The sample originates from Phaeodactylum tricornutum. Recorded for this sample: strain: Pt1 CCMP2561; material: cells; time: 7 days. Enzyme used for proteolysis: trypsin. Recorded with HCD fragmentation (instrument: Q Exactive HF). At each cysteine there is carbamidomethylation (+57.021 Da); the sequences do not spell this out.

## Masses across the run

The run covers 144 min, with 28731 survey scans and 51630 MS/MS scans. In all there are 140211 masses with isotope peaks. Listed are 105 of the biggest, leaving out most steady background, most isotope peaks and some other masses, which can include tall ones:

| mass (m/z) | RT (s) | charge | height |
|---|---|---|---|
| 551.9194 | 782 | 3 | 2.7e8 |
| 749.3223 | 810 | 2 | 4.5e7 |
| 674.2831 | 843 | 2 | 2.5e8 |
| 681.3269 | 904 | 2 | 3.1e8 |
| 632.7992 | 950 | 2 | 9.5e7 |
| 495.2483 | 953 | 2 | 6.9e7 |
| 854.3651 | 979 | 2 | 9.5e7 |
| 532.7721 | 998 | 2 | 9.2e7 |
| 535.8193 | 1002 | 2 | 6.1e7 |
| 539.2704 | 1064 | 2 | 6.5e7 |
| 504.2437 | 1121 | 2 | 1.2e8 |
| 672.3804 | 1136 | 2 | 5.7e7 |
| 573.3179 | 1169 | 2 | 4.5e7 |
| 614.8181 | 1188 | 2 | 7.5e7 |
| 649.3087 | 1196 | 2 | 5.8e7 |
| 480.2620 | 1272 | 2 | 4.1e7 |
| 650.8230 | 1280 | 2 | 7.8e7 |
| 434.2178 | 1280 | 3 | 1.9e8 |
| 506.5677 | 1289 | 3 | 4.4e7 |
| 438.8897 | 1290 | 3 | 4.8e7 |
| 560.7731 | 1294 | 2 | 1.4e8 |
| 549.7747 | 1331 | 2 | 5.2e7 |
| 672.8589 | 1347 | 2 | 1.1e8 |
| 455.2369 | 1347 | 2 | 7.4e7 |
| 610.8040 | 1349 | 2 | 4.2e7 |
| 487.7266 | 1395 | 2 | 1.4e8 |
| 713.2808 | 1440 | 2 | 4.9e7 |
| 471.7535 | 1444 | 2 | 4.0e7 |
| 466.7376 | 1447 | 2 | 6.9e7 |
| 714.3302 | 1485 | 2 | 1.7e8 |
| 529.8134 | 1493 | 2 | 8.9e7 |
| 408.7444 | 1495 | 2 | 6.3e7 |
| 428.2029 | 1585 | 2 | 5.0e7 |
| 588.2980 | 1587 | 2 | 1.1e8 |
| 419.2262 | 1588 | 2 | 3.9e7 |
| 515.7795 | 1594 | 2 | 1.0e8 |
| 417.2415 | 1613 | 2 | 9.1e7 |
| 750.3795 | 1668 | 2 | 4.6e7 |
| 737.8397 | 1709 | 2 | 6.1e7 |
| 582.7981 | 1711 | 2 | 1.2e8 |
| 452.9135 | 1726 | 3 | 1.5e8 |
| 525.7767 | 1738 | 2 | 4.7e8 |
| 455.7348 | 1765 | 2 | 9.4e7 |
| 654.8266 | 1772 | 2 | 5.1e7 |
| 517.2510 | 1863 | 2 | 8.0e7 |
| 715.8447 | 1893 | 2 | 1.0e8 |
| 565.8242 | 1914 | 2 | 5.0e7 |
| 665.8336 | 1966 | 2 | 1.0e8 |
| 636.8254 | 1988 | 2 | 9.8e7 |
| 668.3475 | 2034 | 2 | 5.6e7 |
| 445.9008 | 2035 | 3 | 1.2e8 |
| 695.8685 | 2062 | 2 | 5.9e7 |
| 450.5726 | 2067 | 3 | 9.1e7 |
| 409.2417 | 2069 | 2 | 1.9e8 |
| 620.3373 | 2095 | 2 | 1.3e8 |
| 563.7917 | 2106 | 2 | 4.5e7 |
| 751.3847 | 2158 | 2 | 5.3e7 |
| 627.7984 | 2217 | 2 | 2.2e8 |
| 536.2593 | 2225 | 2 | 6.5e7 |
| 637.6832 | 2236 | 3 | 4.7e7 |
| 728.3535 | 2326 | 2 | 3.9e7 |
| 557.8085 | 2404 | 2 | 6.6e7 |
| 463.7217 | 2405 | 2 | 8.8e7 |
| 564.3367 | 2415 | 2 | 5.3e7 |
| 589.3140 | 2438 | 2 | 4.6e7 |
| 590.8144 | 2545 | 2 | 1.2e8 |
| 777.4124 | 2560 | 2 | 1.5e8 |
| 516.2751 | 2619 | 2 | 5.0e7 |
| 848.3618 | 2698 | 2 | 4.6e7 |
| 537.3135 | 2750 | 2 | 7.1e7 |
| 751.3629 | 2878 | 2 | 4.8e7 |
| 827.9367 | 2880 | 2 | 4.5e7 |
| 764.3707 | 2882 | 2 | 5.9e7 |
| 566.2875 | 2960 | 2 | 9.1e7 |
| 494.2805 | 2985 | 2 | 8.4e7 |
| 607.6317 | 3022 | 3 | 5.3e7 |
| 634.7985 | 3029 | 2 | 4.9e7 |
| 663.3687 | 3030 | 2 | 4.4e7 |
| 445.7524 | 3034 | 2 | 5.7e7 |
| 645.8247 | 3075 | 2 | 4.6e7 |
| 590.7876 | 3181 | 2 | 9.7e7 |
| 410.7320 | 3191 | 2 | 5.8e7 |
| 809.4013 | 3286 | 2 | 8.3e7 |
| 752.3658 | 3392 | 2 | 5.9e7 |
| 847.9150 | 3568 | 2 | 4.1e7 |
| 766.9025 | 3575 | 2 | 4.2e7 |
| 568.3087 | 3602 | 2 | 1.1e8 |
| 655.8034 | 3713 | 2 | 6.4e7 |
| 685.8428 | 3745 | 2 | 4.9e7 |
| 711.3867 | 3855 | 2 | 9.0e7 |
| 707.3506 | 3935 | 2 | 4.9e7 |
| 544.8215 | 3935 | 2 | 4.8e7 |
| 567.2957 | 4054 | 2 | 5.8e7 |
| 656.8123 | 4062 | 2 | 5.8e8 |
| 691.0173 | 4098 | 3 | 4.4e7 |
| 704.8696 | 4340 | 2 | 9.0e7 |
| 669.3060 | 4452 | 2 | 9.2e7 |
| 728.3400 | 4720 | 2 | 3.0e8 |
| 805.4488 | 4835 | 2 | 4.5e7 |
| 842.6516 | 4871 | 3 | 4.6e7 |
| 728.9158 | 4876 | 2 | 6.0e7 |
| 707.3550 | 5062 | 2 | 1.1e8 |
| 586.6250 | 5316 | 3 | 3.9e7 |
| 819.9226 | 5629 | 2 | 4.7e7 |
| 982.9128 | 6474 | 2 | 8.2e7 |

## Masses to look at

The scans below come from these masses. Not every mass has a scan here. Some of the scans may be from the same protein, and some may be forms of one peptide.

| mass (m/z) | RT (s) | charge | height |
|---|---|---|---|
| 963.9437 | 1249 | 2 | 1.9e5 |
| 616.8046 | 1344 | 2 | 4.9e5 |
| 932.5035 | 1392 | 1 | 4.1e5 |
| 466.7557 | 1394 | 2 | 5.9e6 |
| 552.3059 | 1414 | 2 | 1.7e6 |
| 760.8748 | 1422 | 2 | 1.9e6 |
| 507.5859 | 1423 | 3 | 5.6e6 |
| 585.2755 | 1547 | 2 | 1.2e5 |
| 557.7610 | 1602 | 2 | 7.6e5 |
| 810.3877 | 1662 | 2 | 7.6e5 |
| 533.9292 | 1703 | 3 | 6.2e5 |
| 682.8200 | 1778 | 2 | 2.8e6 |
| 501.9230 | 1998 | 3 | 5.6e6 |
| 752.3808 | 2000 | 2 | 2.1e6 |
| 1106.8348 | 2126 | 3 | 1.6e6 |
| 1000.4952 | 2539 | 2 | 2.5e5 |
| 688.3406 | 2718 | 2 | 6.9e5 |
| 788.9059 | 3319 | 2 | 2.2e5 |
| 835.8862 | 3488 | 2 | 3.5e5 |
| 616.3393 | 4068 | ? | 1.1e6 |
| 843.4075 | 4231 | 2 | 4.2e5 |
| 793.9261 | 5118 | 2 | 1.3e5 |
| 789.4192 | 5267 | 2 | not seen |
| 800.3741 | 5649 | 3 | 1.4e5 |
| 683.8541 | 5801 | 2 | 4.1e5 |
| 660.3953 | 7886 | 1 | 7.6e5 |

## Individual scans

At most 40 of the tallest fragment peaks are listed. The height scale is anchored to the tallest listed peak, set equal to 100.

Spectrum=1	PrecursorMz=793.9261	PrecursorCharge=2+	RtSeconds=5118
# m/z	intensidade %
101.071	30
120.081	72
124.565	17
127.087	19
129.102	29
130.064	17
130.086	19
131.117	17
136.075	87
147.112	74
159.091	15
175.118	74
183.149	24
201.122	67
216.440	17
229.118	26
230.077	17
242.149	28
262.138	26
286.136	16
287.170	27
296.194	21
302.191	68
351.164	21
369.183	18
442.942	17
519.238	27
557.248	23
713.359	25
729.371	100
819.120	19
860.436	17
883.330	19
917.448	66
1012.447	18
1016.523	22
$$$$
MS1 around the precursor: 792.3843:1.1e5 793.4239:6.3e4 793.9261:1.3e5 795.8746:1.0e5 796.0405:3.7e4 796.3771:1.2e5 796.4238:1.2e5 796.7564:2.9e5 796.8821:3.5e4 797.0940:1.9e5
Call: VTLQQVGDILGAEDK at M+1
Confidence in the match: near certain, 99%
Source protein: Sec1-like protein (PTTT1_LOCUS5415, A0A8J9SEQ2)
Labelled peaks: 101.071 (imm Q) | 129.102 (y1-H2O) | 130.086 (y1-NH3) | 147.112 (y1) | 201.122 (b2) | 242.149 (int(LGA)) | 262.138 (y2) | 286.136 (int(GDI)) | 296.194 (b3-H2O) | 519.238 (y5) | 860.436 (y8) | 917.448 (y9) | 1016.523 (y10)

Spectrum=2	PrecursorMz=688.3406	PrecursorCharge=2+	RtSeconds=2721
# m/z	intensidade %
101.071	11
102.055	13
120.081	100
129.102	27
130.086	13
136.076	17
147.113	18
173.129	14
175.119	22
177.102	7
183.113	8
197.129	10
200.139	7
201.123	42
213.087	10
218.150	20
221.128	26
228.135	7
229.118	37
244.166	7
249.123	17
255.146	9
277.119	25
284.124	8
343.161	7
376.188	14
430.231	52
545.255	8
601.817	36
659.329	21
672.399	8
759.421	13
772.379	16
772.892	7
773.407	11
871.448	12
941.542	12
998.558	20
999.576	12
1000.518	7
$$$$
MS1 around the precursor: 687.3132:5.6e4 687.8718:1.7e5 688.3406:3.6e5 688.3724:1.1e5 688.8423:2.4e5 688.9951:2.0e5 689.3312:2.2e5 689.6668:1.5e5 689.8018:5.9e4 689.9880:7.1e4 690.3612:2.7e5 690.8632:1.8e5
Call: VEFEVVQDPDAK
Confidence in the match: near certain, 99%
Source protein: Sec1-like protein (PTTT1_LOCUS5415, A0A8J9SEQ2)
Labelled peaks: 101.071 (imm Q) | 102.055 (imm E) | 120.081 (imm F) | 129.102 (y1-H2O) | 130.086 (y1-NH3) | 147.113 (y1) | 200.139 (y2-H2O) | 201.123 (a2) | 213.087 (int(DP)) | 218.150 (y2) | 228.135 (int(VQ)) | 229.118 (b2) | 249.123 (int(EF-CO)) | 277.119 (int(EF)) | 284.124 (int(PDA)) | 343.161 (int(VQD)) | 376.188 (b3) | 430.231 (y4) | 545.255 (y5) | 772.379 (y7) | 871.448 (y8)

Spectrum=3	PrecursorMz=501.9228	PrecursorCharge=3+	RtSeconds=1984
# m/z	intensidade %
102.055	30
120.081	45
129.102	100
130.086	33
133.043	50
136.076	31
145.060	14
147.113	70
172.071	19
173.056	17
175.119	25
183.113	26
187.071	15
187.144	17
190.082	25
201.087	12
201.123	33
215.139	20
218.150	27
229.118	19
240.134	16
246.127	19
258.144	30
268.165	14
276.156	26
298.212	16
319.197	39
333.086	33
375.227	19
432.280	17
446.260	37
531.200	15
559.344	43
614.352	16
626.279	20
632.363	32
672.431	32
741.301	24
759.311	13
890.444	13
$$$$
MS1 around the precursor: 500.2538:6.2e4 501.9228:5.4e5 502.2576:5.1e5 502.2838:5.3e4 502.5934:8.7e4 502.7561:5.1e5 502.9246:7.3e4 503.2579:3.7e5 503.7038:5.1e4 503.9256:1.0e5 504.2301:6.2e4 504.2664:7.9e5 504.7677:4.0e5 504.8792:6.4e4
Call: EVKDGDDLEALTAK
Confidence in the match: near certain, 99%
Source protein: Heat shock protein 70 (Hsp70_1, B7FPY8)
Labelled peaks: 102.055 (a1) | 129.102 (y1-H2O) | 130.086 (y1-NH3) | 147.113 (y1) | 201.123 (a2) | 218.150 (y2) | 229.118 (b2) | 319.197 (y3) | 432.280 (y4) | 614.352 (y6-H2O) | 626.279 (b6-H2O) | 632.363 (y6) | 741.301 (b7-H2O) | 759.311 (b7)
Apparently also in the isolation window: DGCILAVEK/2 at m/z 502.76, with 173.056 (b2) | 276.156 (y2) | 333.086 (b3) | 375.227 (y3) | 446.260 (y4) | 559.344 (y5) | 672.431 (y6)

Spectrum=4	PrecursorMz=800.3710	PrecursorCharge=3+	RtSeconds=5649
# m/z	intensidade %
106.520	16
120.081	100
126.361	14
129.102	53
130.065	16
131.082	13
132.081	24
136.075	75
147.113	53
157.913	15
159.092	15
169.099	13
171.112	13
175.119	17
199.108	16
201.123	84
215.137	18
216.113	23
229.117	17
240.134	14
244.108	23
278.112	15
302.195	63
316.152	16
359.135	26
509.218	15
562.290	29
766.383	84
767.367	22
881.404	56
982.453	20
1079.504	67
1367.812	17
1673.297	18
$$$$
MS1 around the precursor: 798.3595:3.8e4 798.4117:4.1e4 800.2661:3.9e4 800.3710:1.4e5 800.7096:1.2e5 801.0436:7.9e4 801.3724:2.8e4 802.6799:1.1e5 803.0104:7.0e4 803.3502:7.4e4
Call: GWDIEKFESLDPTDGFGTQTR
Confidence in the match: very likely, 90%
Source protein: NADH dehydrogenase subunit 11 (nad11-b, F1DGQ3)
Labelled peaks: 120.081 (imm F) | 159.092 (imm W) | 171.112 (int(PT-CO)) | 175.119 (y1) | 199.108 (int(PT)) | 201.123 (int(SL)) | 216.113 (a2) | 229.117 (int(DI)) | 244.108 (b2) | 359.135 (b3) | 562.290 (y5) | 766.383 (y7) | 881.404 (y8) | 982.453 (y9) | 1079.504 (y10)

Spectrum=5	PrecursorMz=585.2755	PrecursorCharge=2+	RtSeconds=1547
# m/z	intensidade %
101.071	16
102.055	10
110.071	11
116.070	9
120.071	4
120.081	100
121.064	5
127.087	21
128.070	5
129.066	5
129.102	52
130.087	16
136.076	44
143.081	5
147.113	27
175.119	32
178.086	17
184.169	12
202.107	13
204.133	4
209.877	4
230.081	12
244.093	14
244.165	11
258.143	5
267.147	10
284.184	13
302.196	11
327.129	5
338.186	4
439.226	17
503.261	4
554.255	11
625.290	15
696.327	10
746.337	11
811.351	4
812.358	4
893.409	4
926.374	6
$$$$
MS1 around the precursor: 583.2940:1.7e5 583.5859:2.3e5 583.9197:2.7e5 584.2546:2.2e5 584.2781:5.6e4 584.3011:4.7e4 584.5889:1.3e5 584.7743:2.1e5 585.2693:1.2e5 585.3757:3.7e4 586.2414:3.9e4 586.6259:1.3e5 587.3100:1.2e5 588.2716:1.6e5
Call: GAFFDQNNQK at M+1
Confidence in the match: near certain, 99%
Source protein: NADH dehydrogenase subunit 11 (nad11-b, F1DGQ3)
Labelled peaks: 101.071 (a2) | 120.081 (imm F) | 129.066 (b2) | 129.102 (y1-H2O) | 130.087 (y1-NH3) | 147.113 (y1) | 258.143 (y2-NH3) | 503.261 (y4) | 746.337 (y6) | 893.409 (y7)

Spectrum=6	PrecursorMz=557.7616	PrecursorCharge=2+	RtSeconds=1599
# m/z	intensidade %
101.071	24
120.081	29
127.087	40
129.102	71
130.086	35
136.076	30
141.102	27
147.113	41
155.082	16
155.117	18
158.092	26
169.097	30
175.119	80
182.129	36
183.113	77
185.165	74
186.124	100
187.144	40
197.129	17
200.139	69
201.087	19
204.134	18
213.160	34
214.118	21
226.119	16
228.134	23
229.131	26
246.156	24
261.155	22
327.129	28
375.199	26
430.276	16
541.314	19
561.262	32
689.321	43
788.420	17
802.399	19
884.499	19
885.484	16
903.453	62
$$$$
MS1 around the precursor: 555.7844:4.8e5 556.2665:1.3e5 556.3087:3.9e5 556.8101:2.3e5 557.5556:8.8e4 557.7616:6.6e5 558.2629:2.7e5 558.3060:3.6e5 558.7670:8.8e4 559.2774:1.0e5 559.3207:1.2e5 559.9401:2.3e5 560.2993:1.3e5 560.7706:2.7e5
Call: NVNFTDYNK
Confidence in the match: very likely, 90%
Source protein: NADH dehydrogenase subunit 11 (nad11-b, F1DGQ3)
Labelled peaks: 120.081 (imm F) | 129.102 (y1-H2O) | 130.086 (y1-NH3) | 136.076 (imm Y) | 147.113 (y1) | 186.124 (a2) | 214.118 (b2) | 261.155 (y2)
Apparently also in the isolation window: LVTLQADEAR/2 at m/z 558.31, with 175.119 (y1) | 213.160 (b2) | 246.156 (y2) | 375.199 (y3) | 561.262 (y5) | 689.321 (y6) | 903.453 (y8)

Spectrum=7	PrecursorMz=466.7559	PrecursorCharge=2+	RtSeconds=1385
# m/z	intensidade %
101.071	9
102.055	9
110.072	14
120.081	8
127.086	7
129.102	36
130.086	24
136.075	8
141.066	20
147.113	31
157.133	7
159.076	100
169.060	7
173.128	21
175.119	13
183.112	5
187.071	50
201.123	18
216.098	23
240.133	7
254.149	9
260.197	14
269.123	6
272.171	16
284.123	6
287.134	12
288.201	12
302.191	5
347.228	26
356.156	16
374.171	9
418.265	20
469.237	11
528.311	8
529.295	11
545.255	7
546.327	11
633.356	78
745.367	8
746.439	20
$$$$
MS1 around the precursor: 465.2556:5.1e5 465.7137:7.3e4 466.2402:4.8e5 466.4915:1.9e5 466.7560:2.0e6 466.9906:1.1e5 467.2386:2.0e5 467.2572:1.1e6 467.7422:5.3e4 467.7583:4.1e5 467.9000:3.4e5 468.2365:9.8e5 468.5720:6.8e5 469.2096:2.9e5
Call: DALSQASLK
Confidence in the match: near certain, 99%
Source protein: Heat shock protein 70 (Hsp70_1, B7FPY8)
Labelled peaks: 101.071 (imm Q) | 129.102 (y1-H2O) | 130.086 (y1-NH3) | 147.113 (y1) | 159.076 (a2) | 169.060 (b2-H2O) | 187.071 (b2) | 201.123 (y4-NH3^2) | 216.098 (int(SQ)) | 260.197 (y2) | 269.123 (int(SQA-H2O)) | 287.134 (int(SQA)) | 347.228 (y3) | 418.265 (y4) | 528.311 (y5-H2O) | 529.295 (y5-NH3) | 546.327 (y5) | 633.356 (y6) | 746.439 (y7)

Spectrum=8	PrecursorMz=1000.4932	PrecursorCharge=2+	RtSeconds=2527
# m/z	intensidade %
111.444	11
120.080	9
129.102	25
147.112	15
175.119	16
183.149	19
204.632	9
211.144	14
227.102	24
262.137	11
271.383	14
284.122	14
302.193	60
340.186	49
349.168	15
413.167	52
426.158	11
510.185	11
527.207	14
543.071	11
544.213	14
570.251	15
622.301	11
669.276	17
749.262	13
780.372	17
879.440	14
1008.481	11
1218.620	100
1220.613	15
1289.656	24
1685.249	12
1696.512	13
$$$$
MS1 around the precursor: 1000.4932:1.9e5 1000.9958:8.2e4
Call: LPEGENAAPLEVTGTTASDK
Confidence in the match: near certain, 99%
Source protein: Bifunctional 6-phosphofructo-2-kinase (PF2K1, B7FPH5)
Labelled peaks: 129.102 (y1-H2O) | 147.112 (y1) | 183.149 (a2) | 211.144 (b2) | 227.102 (int(PE)) | 262.137 (y2) | 284.122 (int(PEG)) | 340.186 (b3) | 349.168 (y3) | 413.167 (int(PEGE)) | 527.207 (int(PEGEN)) | 622.301 (y6) | 780.372 (y8) | 879.440 (y9) | 1008.481 (y10) | 1218.620 (y12) | 1220.613 (b12) | 1289.656 (y13)

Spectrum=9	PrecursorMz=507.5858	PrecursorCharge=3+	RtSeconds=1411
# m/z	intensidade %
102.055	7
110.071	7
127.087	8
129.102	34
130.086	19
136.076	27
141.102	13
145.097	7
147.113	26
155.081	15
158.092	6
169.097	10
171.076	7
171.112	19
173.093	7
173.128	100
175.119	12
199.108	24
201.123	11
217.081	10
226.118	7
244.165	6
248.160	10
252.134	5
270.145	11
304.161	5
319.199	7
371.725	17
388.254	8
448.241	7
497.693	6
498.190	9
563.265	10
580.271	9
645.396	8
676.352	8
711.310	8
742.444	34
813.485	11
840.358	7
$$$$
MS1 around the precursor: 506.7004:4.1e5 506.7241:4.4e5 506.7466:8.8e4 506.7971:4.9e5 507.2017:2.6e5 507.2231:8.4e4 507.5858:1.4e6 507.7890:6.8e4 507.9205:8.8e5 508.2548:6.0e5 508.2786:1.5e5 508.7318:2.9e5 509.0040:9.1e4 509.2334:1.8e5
Call: SLTDNADKLDEATK
Confidence in the match: near certain, 99%
Source protein: Heat shock protein 70 (Hsp70_1, B7FPY8)
Labelled peaks: 102.055 (imm E) | 129.102 (y1-H2O) | 130.086 (y1-NH3) | 147.113 (y1) | 173.128 (a2) | 201.123 (b2) | 248.160 (y2) | 319.199 (y3) | 448.241 (y4) | 563.265 (y5) | 676.352 (y6)
Apparently also in the isolation window: TPAPGTVAGLK/2 at m/z 506.30, with 199.108 (b2) | 270.145 (b3) | 388.254 (y4) | 645.396 (y7) | 742.444 (y8) | 813.485 (y9)

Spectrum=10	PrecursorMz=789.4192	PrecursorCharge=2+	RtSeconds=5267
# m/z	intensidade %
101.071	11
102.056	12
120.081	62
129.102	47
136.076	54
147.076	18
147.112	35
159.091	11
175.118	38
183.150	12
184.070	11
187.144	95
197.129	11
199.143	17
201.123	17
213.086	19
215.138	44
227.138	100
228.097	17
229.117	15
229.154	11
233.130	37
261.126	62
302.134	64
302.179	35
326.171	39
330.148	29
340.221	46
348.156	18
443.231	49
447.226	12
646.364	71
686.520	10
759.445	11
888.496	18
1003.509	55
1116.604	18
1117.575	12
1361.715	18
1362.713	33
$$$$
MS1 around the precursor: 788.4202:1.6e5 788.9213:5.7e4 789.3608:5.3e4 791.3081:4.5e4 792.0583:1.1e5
Call: TISSAIDEIPVFQR at M+2
Confidence in the match: very likely, 90%
Source protein: Glucosidase II subunit alpha (PHATRDRAFT_50836, B7FVT3)
Labelled peaks: 101.071 (imm Q) | 102.056 (imm E) | 120.081 (imm F) | 175.118 (y1) | 187.144 (a2) | 197.129 (b2-H2O) | 215.138 (b2) | 646.364 (y5) | 759.445 (y6) | 888.496 (y7) | 1003.509 (y8) | 1116.604 (y9) | 1361.715 (y12) | 1362.713 (y12 isotope)

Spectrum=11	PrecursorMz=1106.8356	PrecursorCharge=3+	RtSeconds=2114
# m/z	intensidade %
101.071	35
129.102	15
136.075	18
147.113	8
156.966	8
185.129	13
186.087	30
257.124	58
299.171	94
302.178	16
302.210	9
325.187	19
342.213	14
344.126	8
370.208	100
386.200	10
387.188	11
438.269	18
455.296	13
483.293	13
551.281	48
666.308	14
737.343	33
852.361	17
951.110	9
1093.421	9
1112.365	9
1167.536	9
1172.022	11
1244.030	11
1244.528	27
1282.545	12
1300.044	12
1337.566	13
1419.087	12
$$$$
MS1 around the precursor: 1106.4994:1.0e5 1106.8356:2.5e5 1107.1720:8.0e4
Call: IGQAIYGQGSSNTDEEEKKDDTVDADFQEK at M+1
Confidence in the match: very likely, 85%
Runners-up: IGQAIYGQGSSN[Deamidated]TDEEEKKDDTVDADFQEK - long shot, 5%
A deamidated peptide is hard to tell from a heavier isotope of the unmodified one.
Source protein: Heat shock protein 70 (Hsp70_1, B7FPY8)
Labelled peaks, taking the likeliest candidate: 101.071 (imm Q) | 129.102 (y1-H2O) | 136.075 (imm Y) | 147.113 (y1) | 185.129 (int(AI)) | 186.087 (int(GQ)) | 257.124 (int(GQA)) | 299.171 (b3) | 342.213 (a4) | 370.208 (b4) | 386.200 (y3-H2O) | 387.188 (y3-NH3) | 455.296 (a5) | 483.293 (b5) | 551.281 (y4) | 666.308 (y5) | 737.343 (y6) | 852.361 (y7) | 1167.536 (y10) | 1172.022 (y20^2) | 1244.030 (y22^2) | 1244.528 (y22^2 isotope) | 1282.545 (y11)

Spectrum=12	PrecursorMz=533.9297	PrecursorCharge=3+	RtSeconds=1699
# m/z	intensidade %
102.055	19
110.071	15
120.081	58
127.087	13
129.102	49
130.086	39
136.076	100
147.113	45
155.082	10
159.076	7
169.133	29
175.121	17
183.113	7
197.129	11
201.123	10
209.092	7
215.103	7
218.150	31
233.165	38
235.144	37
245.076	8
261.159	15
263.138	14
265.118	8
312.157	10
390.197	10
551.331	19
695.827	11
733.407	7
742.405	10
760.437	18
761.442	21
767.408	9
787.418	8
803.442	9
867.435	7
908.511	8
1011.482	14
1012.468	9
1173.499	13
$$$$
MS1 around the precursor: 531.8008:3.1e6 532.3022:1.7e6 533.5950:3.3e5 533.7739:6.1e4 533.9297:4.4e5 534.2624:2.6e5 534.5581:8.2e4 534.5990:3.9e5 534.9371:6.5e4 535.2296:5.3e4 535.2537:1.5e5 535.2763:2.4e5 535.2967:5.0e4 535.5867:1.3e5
Call: VYEPVDETDGPHIK at M+1
Confidence in the match: very likely, 85%
Runners-up: none of these - long shot, 15%
Source protein: Bifunctional 6-phosphofructo-2-kinase (PF2K1, B7FPH5)
Labelled peaks: 102.055 (imm E) | 110.071 (imm H) | 129.102 (y1-H2O) | 130.086 (y1-NH3) | 136.076 (imm Y) | 147.113 (y1) | 235.144 (a2) | 263.138 (b2) | 312.157 (int(PVD)) | 551.331 (y5) | 767.408 (y7) | 1011.482 (y9)

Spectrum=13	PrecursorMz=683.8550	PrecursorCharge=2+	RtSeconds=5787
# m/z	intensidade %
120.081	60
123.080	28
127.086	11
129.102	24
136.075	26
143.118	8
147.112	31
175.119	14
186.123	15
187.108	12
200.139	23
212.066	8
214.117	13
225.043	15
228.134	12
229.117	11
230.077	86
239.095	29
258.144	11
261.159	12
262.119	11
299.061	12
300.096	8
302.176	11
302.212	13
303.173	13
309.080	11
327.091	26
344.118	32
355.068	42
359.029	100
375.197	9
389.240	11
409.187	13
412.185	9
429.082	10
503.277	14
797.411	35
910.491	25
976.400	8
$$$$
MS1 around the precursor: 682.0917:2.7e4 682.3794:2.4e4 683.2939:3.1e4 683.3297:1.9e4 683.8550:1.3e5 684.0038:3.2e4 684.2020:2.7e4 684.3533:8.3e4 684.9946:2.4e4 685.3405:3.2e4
Call: DNNILFFNLEK
Confidence in the match: near certain, 99%
Source protein: NADH dehydrogenase subunit 11 (nad11-b, F1DGQ3)
Labelled peaks: 120.081 (imm F) | 129.102 (y1-H2O) | 147.112 (y1) | 212.066 (b2-H2O) | 230.077 (b2) | 258.144 (y2-H2O) | 327.091 (b3-NH3) | 344.118 (b3) | 389.240 (y3) | 409.187 (int(FFN)) | 503.277 (y4) | 797.411 (y6) | 910.491 (y7)

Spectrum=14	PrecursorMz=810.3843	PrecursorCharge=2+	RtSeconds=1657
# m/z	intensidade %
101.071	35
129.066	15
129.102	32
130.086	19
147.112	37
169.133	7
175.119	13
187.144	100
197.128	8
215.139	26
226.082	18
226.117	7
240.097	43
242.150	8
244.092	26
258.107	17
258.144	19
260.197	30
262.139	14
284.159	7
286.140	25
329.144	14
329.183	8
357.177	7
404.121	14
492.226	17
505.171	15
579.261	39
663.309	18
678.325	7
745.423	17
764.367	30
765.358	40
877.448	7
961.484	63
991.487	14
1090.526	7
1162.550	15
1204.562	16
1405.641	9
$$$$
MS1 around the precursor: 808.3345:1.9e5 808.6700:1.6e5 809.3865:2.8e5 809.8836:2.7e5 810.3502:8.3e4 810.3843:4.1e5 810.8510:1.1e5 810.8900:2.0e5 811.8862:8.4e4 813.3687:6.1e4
Call: TINEGNNLTCQDLK
Confidence in the match: near certain, 99%
Source protein: NADH dehydrogenase subunit 11 (nad11-b, F1DGQ3)
Labelled peaks: 101.071 (imm Q) | 129.102 (y1-H2O) | 130.086 (y1-NH3) | 147.112 (y1) | 187.144 (a2) | 197.128 (b2-H2O) | 215.139 (b2) | 260.197 (y2) | 329.183 (b3) | 357.177 (int(INE)) | 404.121 (int(CQD)) | 505.171 (int(TCQD)) | 663.309 (y5) | 764.367 (y6) | 877.448 (y7) | 991.487 (y8) | 1162.550 (y10) | 1405.641 (y12)

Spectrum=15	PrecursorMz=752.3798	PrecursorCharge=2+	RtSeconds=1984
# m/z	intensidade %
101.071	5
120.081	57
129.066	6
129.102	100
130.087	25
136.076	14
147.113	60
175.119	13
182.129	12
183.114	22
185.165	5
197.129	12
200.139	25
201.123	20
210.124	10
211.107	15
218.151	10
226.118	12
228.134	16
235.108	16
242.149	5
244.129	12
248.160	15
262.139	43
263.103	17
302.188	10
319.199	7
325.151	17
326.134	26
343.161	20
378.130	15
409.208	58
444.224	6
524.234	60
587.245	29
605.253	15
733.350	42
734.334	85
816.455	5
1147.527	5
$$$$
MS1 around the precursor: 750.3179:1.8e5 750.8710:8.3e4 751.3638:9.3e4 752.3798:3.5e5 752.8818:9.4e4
The same neutral mass as scan 3, at another charge and at about the same time. Recurring here: scan 3's y1, y2 and y3.
Call: EVKDGDDLEALTAK
Confidence in the match: very likely, 90%
Source protein: Heat shock protein 70 (Hsp70_1, B7FPY8)
Labelled peaks: 129.102 (y1-H2O) | 130.087 (y1-NH3) | 147.113 (y1) | 200.139 (y2-H2O) | 201.123 (a2) | 211.107 (b2-H2O) | 218.151 (y2) | 319.199 (y3) | 1147.527 (y11)

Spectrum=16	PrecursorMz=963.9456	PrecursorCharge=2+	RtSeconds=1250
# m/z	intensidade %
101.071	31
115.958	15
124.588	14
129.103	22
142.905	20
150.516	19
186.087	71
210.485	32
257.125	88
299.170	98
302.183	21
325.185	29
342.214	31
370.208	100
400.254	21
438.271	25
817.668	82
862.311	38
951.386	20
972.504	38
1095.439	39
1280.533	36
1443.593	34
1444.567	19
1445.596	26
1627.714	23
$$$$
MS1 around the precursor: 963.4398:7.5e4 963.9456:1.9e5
Call: IGQAIYGQGSSNTDEEEK at M+1
Confidence in the match: very likely, 90%
Source protein: Heat shock protein 70 (Hsp70_1, B7FPY8)
Labelled peaks: 101.071 (imm Q) | 129.103 (y1-H2O) | 257.125 (int(GQA)) | 299.170 (b3) | 342.214 (a4) | 370.208 (b4) | 951.386 (y8) | 1095.439 (y10) | 1280.533 (y12) | 1443.593 (y13) | 1627.714 (y15)

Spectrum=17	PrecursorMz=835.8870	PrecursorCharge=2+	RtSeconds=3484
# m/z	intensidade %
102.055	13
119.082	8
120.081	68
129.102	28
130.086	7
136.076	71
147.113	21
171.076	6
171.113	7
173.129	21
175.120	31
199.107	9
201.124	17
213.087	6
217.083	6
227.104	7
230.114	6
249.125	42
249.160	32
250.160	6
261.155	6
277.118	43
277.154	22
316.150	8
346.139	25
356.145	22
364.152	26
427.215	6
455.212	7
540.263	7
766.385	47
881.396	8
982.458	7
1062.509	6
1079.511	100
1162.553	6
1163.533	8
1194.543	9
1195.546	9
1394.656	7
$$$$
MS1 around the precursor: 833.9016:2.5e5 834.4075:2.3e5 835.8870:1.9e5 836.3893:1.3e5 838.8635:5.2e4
Against scan 4, this peptide measures about 728.33 Da lighter. Recurring here: that scan's y1, y7, y9 and y10.
Call: FESLDPTDGFGTQTR
Confidence in the match: near certain, 99%
Source protein: NADH dehydrogenase subunit 11 (nad11-b, F1DGQ3)
Labelled peaks: 102.055 (imm E) | 120.081 (imm F) | 171.113 (int(PT-CO)) | 173.129 (int(SL-CO)) | 175.120 (y1) | 199.107 (int(PT)) | 201.124 (int(SL)) | 213.087 (int(DP)) | 217.083 (int(ES)) | 230.114 (int(TQ)) | 249.125 (a2) | 277.118 (b2) | 316.150 (int(SLD)) | 346.139 (b3-H2O) | 364.152 (b3) | 540.263 (y10^2) | 766.385 (y7) | 982.458 (y9) | 1079.511 (y10) | 1194.543 (y11) | 1195.546 (y11 isotope) | 1394.656 (y13)

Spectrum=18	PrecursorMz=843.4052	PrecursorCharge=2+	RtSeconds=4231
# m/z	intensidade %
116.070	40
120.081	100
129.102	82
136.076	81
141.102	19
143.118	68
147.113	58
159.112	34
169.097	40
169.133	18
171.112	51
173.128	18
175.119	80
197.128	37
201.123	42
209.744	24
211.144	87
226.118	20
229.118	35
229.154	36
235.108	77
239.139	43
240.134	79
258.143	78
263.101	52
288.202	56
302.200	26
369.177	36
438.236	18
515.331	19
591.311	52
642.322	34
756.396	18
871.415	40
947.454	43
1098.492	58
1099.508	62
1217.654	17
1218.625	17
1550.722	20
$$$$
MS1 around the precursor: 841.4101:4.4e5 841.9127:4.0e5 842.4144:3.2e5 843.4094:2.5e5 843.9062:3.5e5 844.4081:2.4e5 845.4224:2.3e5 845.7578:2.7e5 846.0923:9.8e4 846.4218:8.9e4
Call: AVSVNEESLDFSFNK
Confidence in the match: very likely, 90%
Source protein: Glucosidase II subunit alpha (PHATRDRAFT_50836, B7FVT3)
Labelled peaks: 120.081 (imm F) | 129.102 (y1-H2O) | 143.118 (a2) | 147.113 (y1) | 171.112 (b2) | 240.134 (b3-H2O) | 258.143 (b3) | 642.322 (y5)

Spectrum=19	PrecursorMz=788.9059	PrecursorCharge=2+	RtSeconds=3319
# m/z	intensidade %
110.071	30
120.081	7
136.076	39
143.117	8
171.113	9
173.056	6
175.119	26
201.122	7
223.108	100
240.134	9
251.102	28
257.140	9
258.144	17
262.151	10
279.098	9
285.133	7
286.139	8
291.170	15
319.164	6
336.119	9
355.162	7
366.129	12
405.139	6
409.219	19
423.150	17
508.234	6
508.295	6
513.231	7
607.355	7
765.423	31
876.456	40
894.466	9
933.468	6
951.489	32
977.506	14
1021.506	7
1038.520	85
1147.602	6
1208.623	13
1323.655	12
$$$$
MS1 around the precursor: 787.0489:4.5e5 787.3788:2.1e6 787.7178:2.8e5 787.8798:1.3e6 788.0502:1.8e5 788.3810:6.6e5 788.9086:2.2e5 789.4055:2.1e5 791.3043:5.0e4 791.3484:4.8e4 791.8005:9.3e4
Call: IGGDSGLTPAGLEYAR
Confidence in the match: very likely, 90%
Source protein: Bifunctional 6-phosphofructo-2-kinase (PF2K1, B7FPH5)
Labelled peaks: 136.076 (imm Y) | 143.117 (a2) | 171.113 (b2) | 175.119 (y1) | 240.134 (int(SGL-H2O)) | 258.144 (int(SGL)) | 409.219 (y3) | 876.456 (y8) | 977.506 (y9) | 1147.602 (y11)
Apparently also in the isolation window: SYDGISGEGTVVFSR/2 at m/z 787.38, with 251.102 (b2) | 262.151 (y2) | 366.129 (b3) | 423.150 (b4) | 607.355 (y5) | 765.423 (y7) | 894.466 (y8) | 951.489 (y9) | 1038.520 (y10) | 1208.623 (y12) | 1323.655 (y13)

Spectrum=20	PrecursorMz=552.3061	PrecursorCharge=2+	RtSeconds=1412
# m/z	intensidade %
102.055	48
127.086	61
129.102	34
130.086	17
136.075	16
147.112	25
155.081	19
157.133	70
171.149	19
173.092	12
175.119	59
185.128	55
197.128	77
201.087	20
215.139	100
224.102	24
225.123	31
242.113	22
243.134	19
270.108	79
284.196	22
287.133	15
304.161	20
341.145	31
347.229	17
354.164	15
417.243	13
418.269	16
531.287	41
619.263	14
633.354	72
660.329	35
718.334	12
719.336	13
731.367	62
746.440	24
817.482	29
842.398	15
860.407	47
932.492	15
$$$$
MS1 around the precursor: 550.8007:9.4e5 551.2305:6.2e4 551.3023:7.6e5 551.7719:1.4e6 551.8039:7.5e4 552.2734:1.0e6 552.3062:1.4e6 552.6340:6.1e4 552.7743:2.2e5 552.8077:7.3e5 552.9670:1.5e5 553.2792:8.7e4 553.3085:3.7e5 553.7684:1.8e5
Against scan 7, this peptide measures about 171.10 Da heavier. Recurring here: that scan's y1, y3, y4, y6 and y7.
Call: K[Carbamyl]DALSQASLK
Confidence in the match: very likely, 85%
Runners-up: none of these - long shot, 15%
Source protein: Heat shock protein 70 (Hsp70_1, B7FPY8)
Labelled peaks: 129.102 (y1-H2O) | 130.086 (y1-NH3) | 147.112 (y1) | 270.108 (b2-NH3) | 287.133 (b2) | 341.145 (b3-NH3) | 347.229 (y3) | 418.269 (y4) | 633.354 (y6) | 746.440 (y7) | 817.482 (y8) | 932.492 (y9)

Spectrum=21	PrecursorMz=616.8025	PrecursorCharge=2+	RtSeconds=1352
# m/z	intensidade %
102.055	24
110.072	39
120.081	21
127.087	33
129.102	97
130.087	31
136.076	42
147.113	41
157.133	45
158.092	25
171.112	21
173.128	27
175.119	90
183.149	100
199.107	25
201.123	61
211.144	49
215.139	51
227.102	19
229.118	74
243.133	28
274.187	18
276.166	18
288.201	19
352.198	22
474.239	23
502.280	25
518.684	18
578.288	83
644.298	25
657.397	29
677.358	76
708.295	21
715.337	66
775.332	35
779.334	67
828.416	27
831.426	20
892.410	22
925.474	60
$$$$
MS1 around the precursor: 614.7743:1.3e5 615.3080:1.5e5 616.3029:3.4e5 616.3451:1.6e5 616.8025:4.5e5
Call: LEPLAQEM[Oxidation]ER at M+1
Confidence in the match: near certain, 99%
Source protein: Bifunctional 6-phosphofructo-2-kinase (PF2K1, B7FPH5)
Labelled peaks: 102.055 (imm E) | 158.092 (y1-NH3) | 175.119 (y1) | 215.139 (a2) | 243.133 (b2) | 644.298 (y5-CH4SO) | 708.295 (y5) | 715.337 (y6-CH4SO) | 779.334 (y6) | 828.416 (y7-CH4SO) | 892.410 (y7) | 925.474 (y8-CH4SO)

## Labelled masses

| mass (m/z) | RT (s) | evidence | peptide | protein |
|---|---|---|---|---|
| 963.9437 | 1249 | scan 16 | IGQAIYGQGSSNTDEEEK at M+1 | Heat shock protein 70 (B7FPY8) |
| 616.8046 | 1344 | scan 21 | LEPLAQEM[Oxidation]ER at M+1 | PF2K1 |
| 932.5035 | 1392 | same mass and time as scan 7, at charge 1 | DALSQASLK | Heat shock protein 70 (B7FPY8) |
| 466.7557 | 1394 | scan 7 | DALSQASLK | Heat shock protein 70 (B7FPY8) |
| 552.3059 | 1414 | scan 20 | K[Carbamyl]DALSQASLK | Heat shock protein 70 (B7FPY8) |
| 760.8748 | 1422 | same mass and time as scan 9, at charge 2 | SLTDNADKLDEATK | Heat shock protein 70 (B7FPY8) |
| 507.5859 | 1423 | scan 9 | SLTDNADKLDEATK | Heat shock protein 70 (B7FPY8) |
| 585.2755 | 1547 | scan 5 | GAFFDQNNQK at M+1 | nad11-b |
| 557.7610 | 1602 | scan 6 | NVNFTDYNK | nad11-b |
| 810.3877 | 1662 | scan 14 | TINEGNNLTCQDLK | nad11-b |
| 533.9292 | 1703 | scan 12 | VYEPVDETDGPHIK at M+1 | PF2K1 |
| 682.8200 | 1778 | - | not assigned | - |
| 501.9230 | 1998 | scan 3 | EVKDGDDLEALTAK | Heat shock protein 70 (B7FPY8) |
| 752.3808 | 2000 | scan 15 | EVKDGDDLEALTAK | Heat shock protein 70 (B7FPY8) |
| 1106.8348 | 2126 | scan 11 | IGQAIYGQGSSNTDEEEKKDDTVDADFQEK at M+1 | Heat shock protein 70 (B7FPY8) |
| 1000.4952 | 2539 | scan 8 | LPEGENAAPLEVTGTTASDK | PF2K1 |
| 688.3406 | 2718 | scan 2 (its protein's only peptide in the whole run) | VEFEVVQDPDAK | Sec1-like protein (A0A8J9SEQ2) (rests on one peptide) |
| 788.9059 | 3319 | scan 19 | IGGDSGLTPAGLEYAR | PF2K1 |
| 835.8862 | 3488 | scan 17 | FESLDPTDGFGTQTR | nad11-b |
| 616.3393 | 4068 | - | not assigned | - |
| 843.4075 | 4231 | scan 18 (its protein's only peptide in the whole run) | AVSVNEESLDFSFNK | Glucosidase II subunit alpha (B7FVT3) (rests on one peptide) |
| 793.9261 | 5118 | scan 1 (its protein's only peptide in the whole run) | VTLQQVGDILGAEDK at M+1 | Sec1-like protein (A0A8J9SEQ2) (rests on one peptide) |
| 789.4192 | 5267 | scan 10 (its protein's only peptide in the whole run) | TISSAIDEIPVFQR at M+2 | Glucosidase II subunit alpha (B7FVT3) (rests on one peptide) |
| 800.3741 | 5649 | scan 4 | GWDIEKFESLDPTDGFGTQTR | nad11-b |
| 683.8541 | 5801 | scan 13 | DNNILFFNLEK | nad11-b |
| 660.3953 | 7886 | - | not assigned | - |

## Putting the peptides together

- Scans 1 and 2: 2 peptides of Sec1-like protein (PTTT1_LOCUS5415, A0A8J9SEQ2). These scans cover residues 67-78 and 247-261 of its 437 residues.
- Scans 3, 7, 9, 11, 15, 16 and 20: 6 peptides of Heat shock protein 70 (Hsp70_1, B7FPY8). These scans cover residues 582-595 and 607-660 of its 673 residues.
- Scans 4, 5, 6, 13, 14 and 17: 6 peptides of NADH dehydrogenase subunit 11 (nad11-b, F1DGQ3). These scans cover residues 15-35, 232-245, 349-367 and 433-443 of its 533 residues.
- Scans 8, 12, 19 and 21: 4 peptides of Bifunctional 6-phosphofructo-2-kinase (PF2K1, B7FPH5). These scans cover residues 36-55, 220-233, 283-298 and 422-431 of its 540 residues.
- Scans 10 and 18: 2 peptides of Glucosidase II subunit alpha (PHATRDRAFT_50836, B7FVT3). These scans cover residues 574-587 and 675-689 of its 712 residues.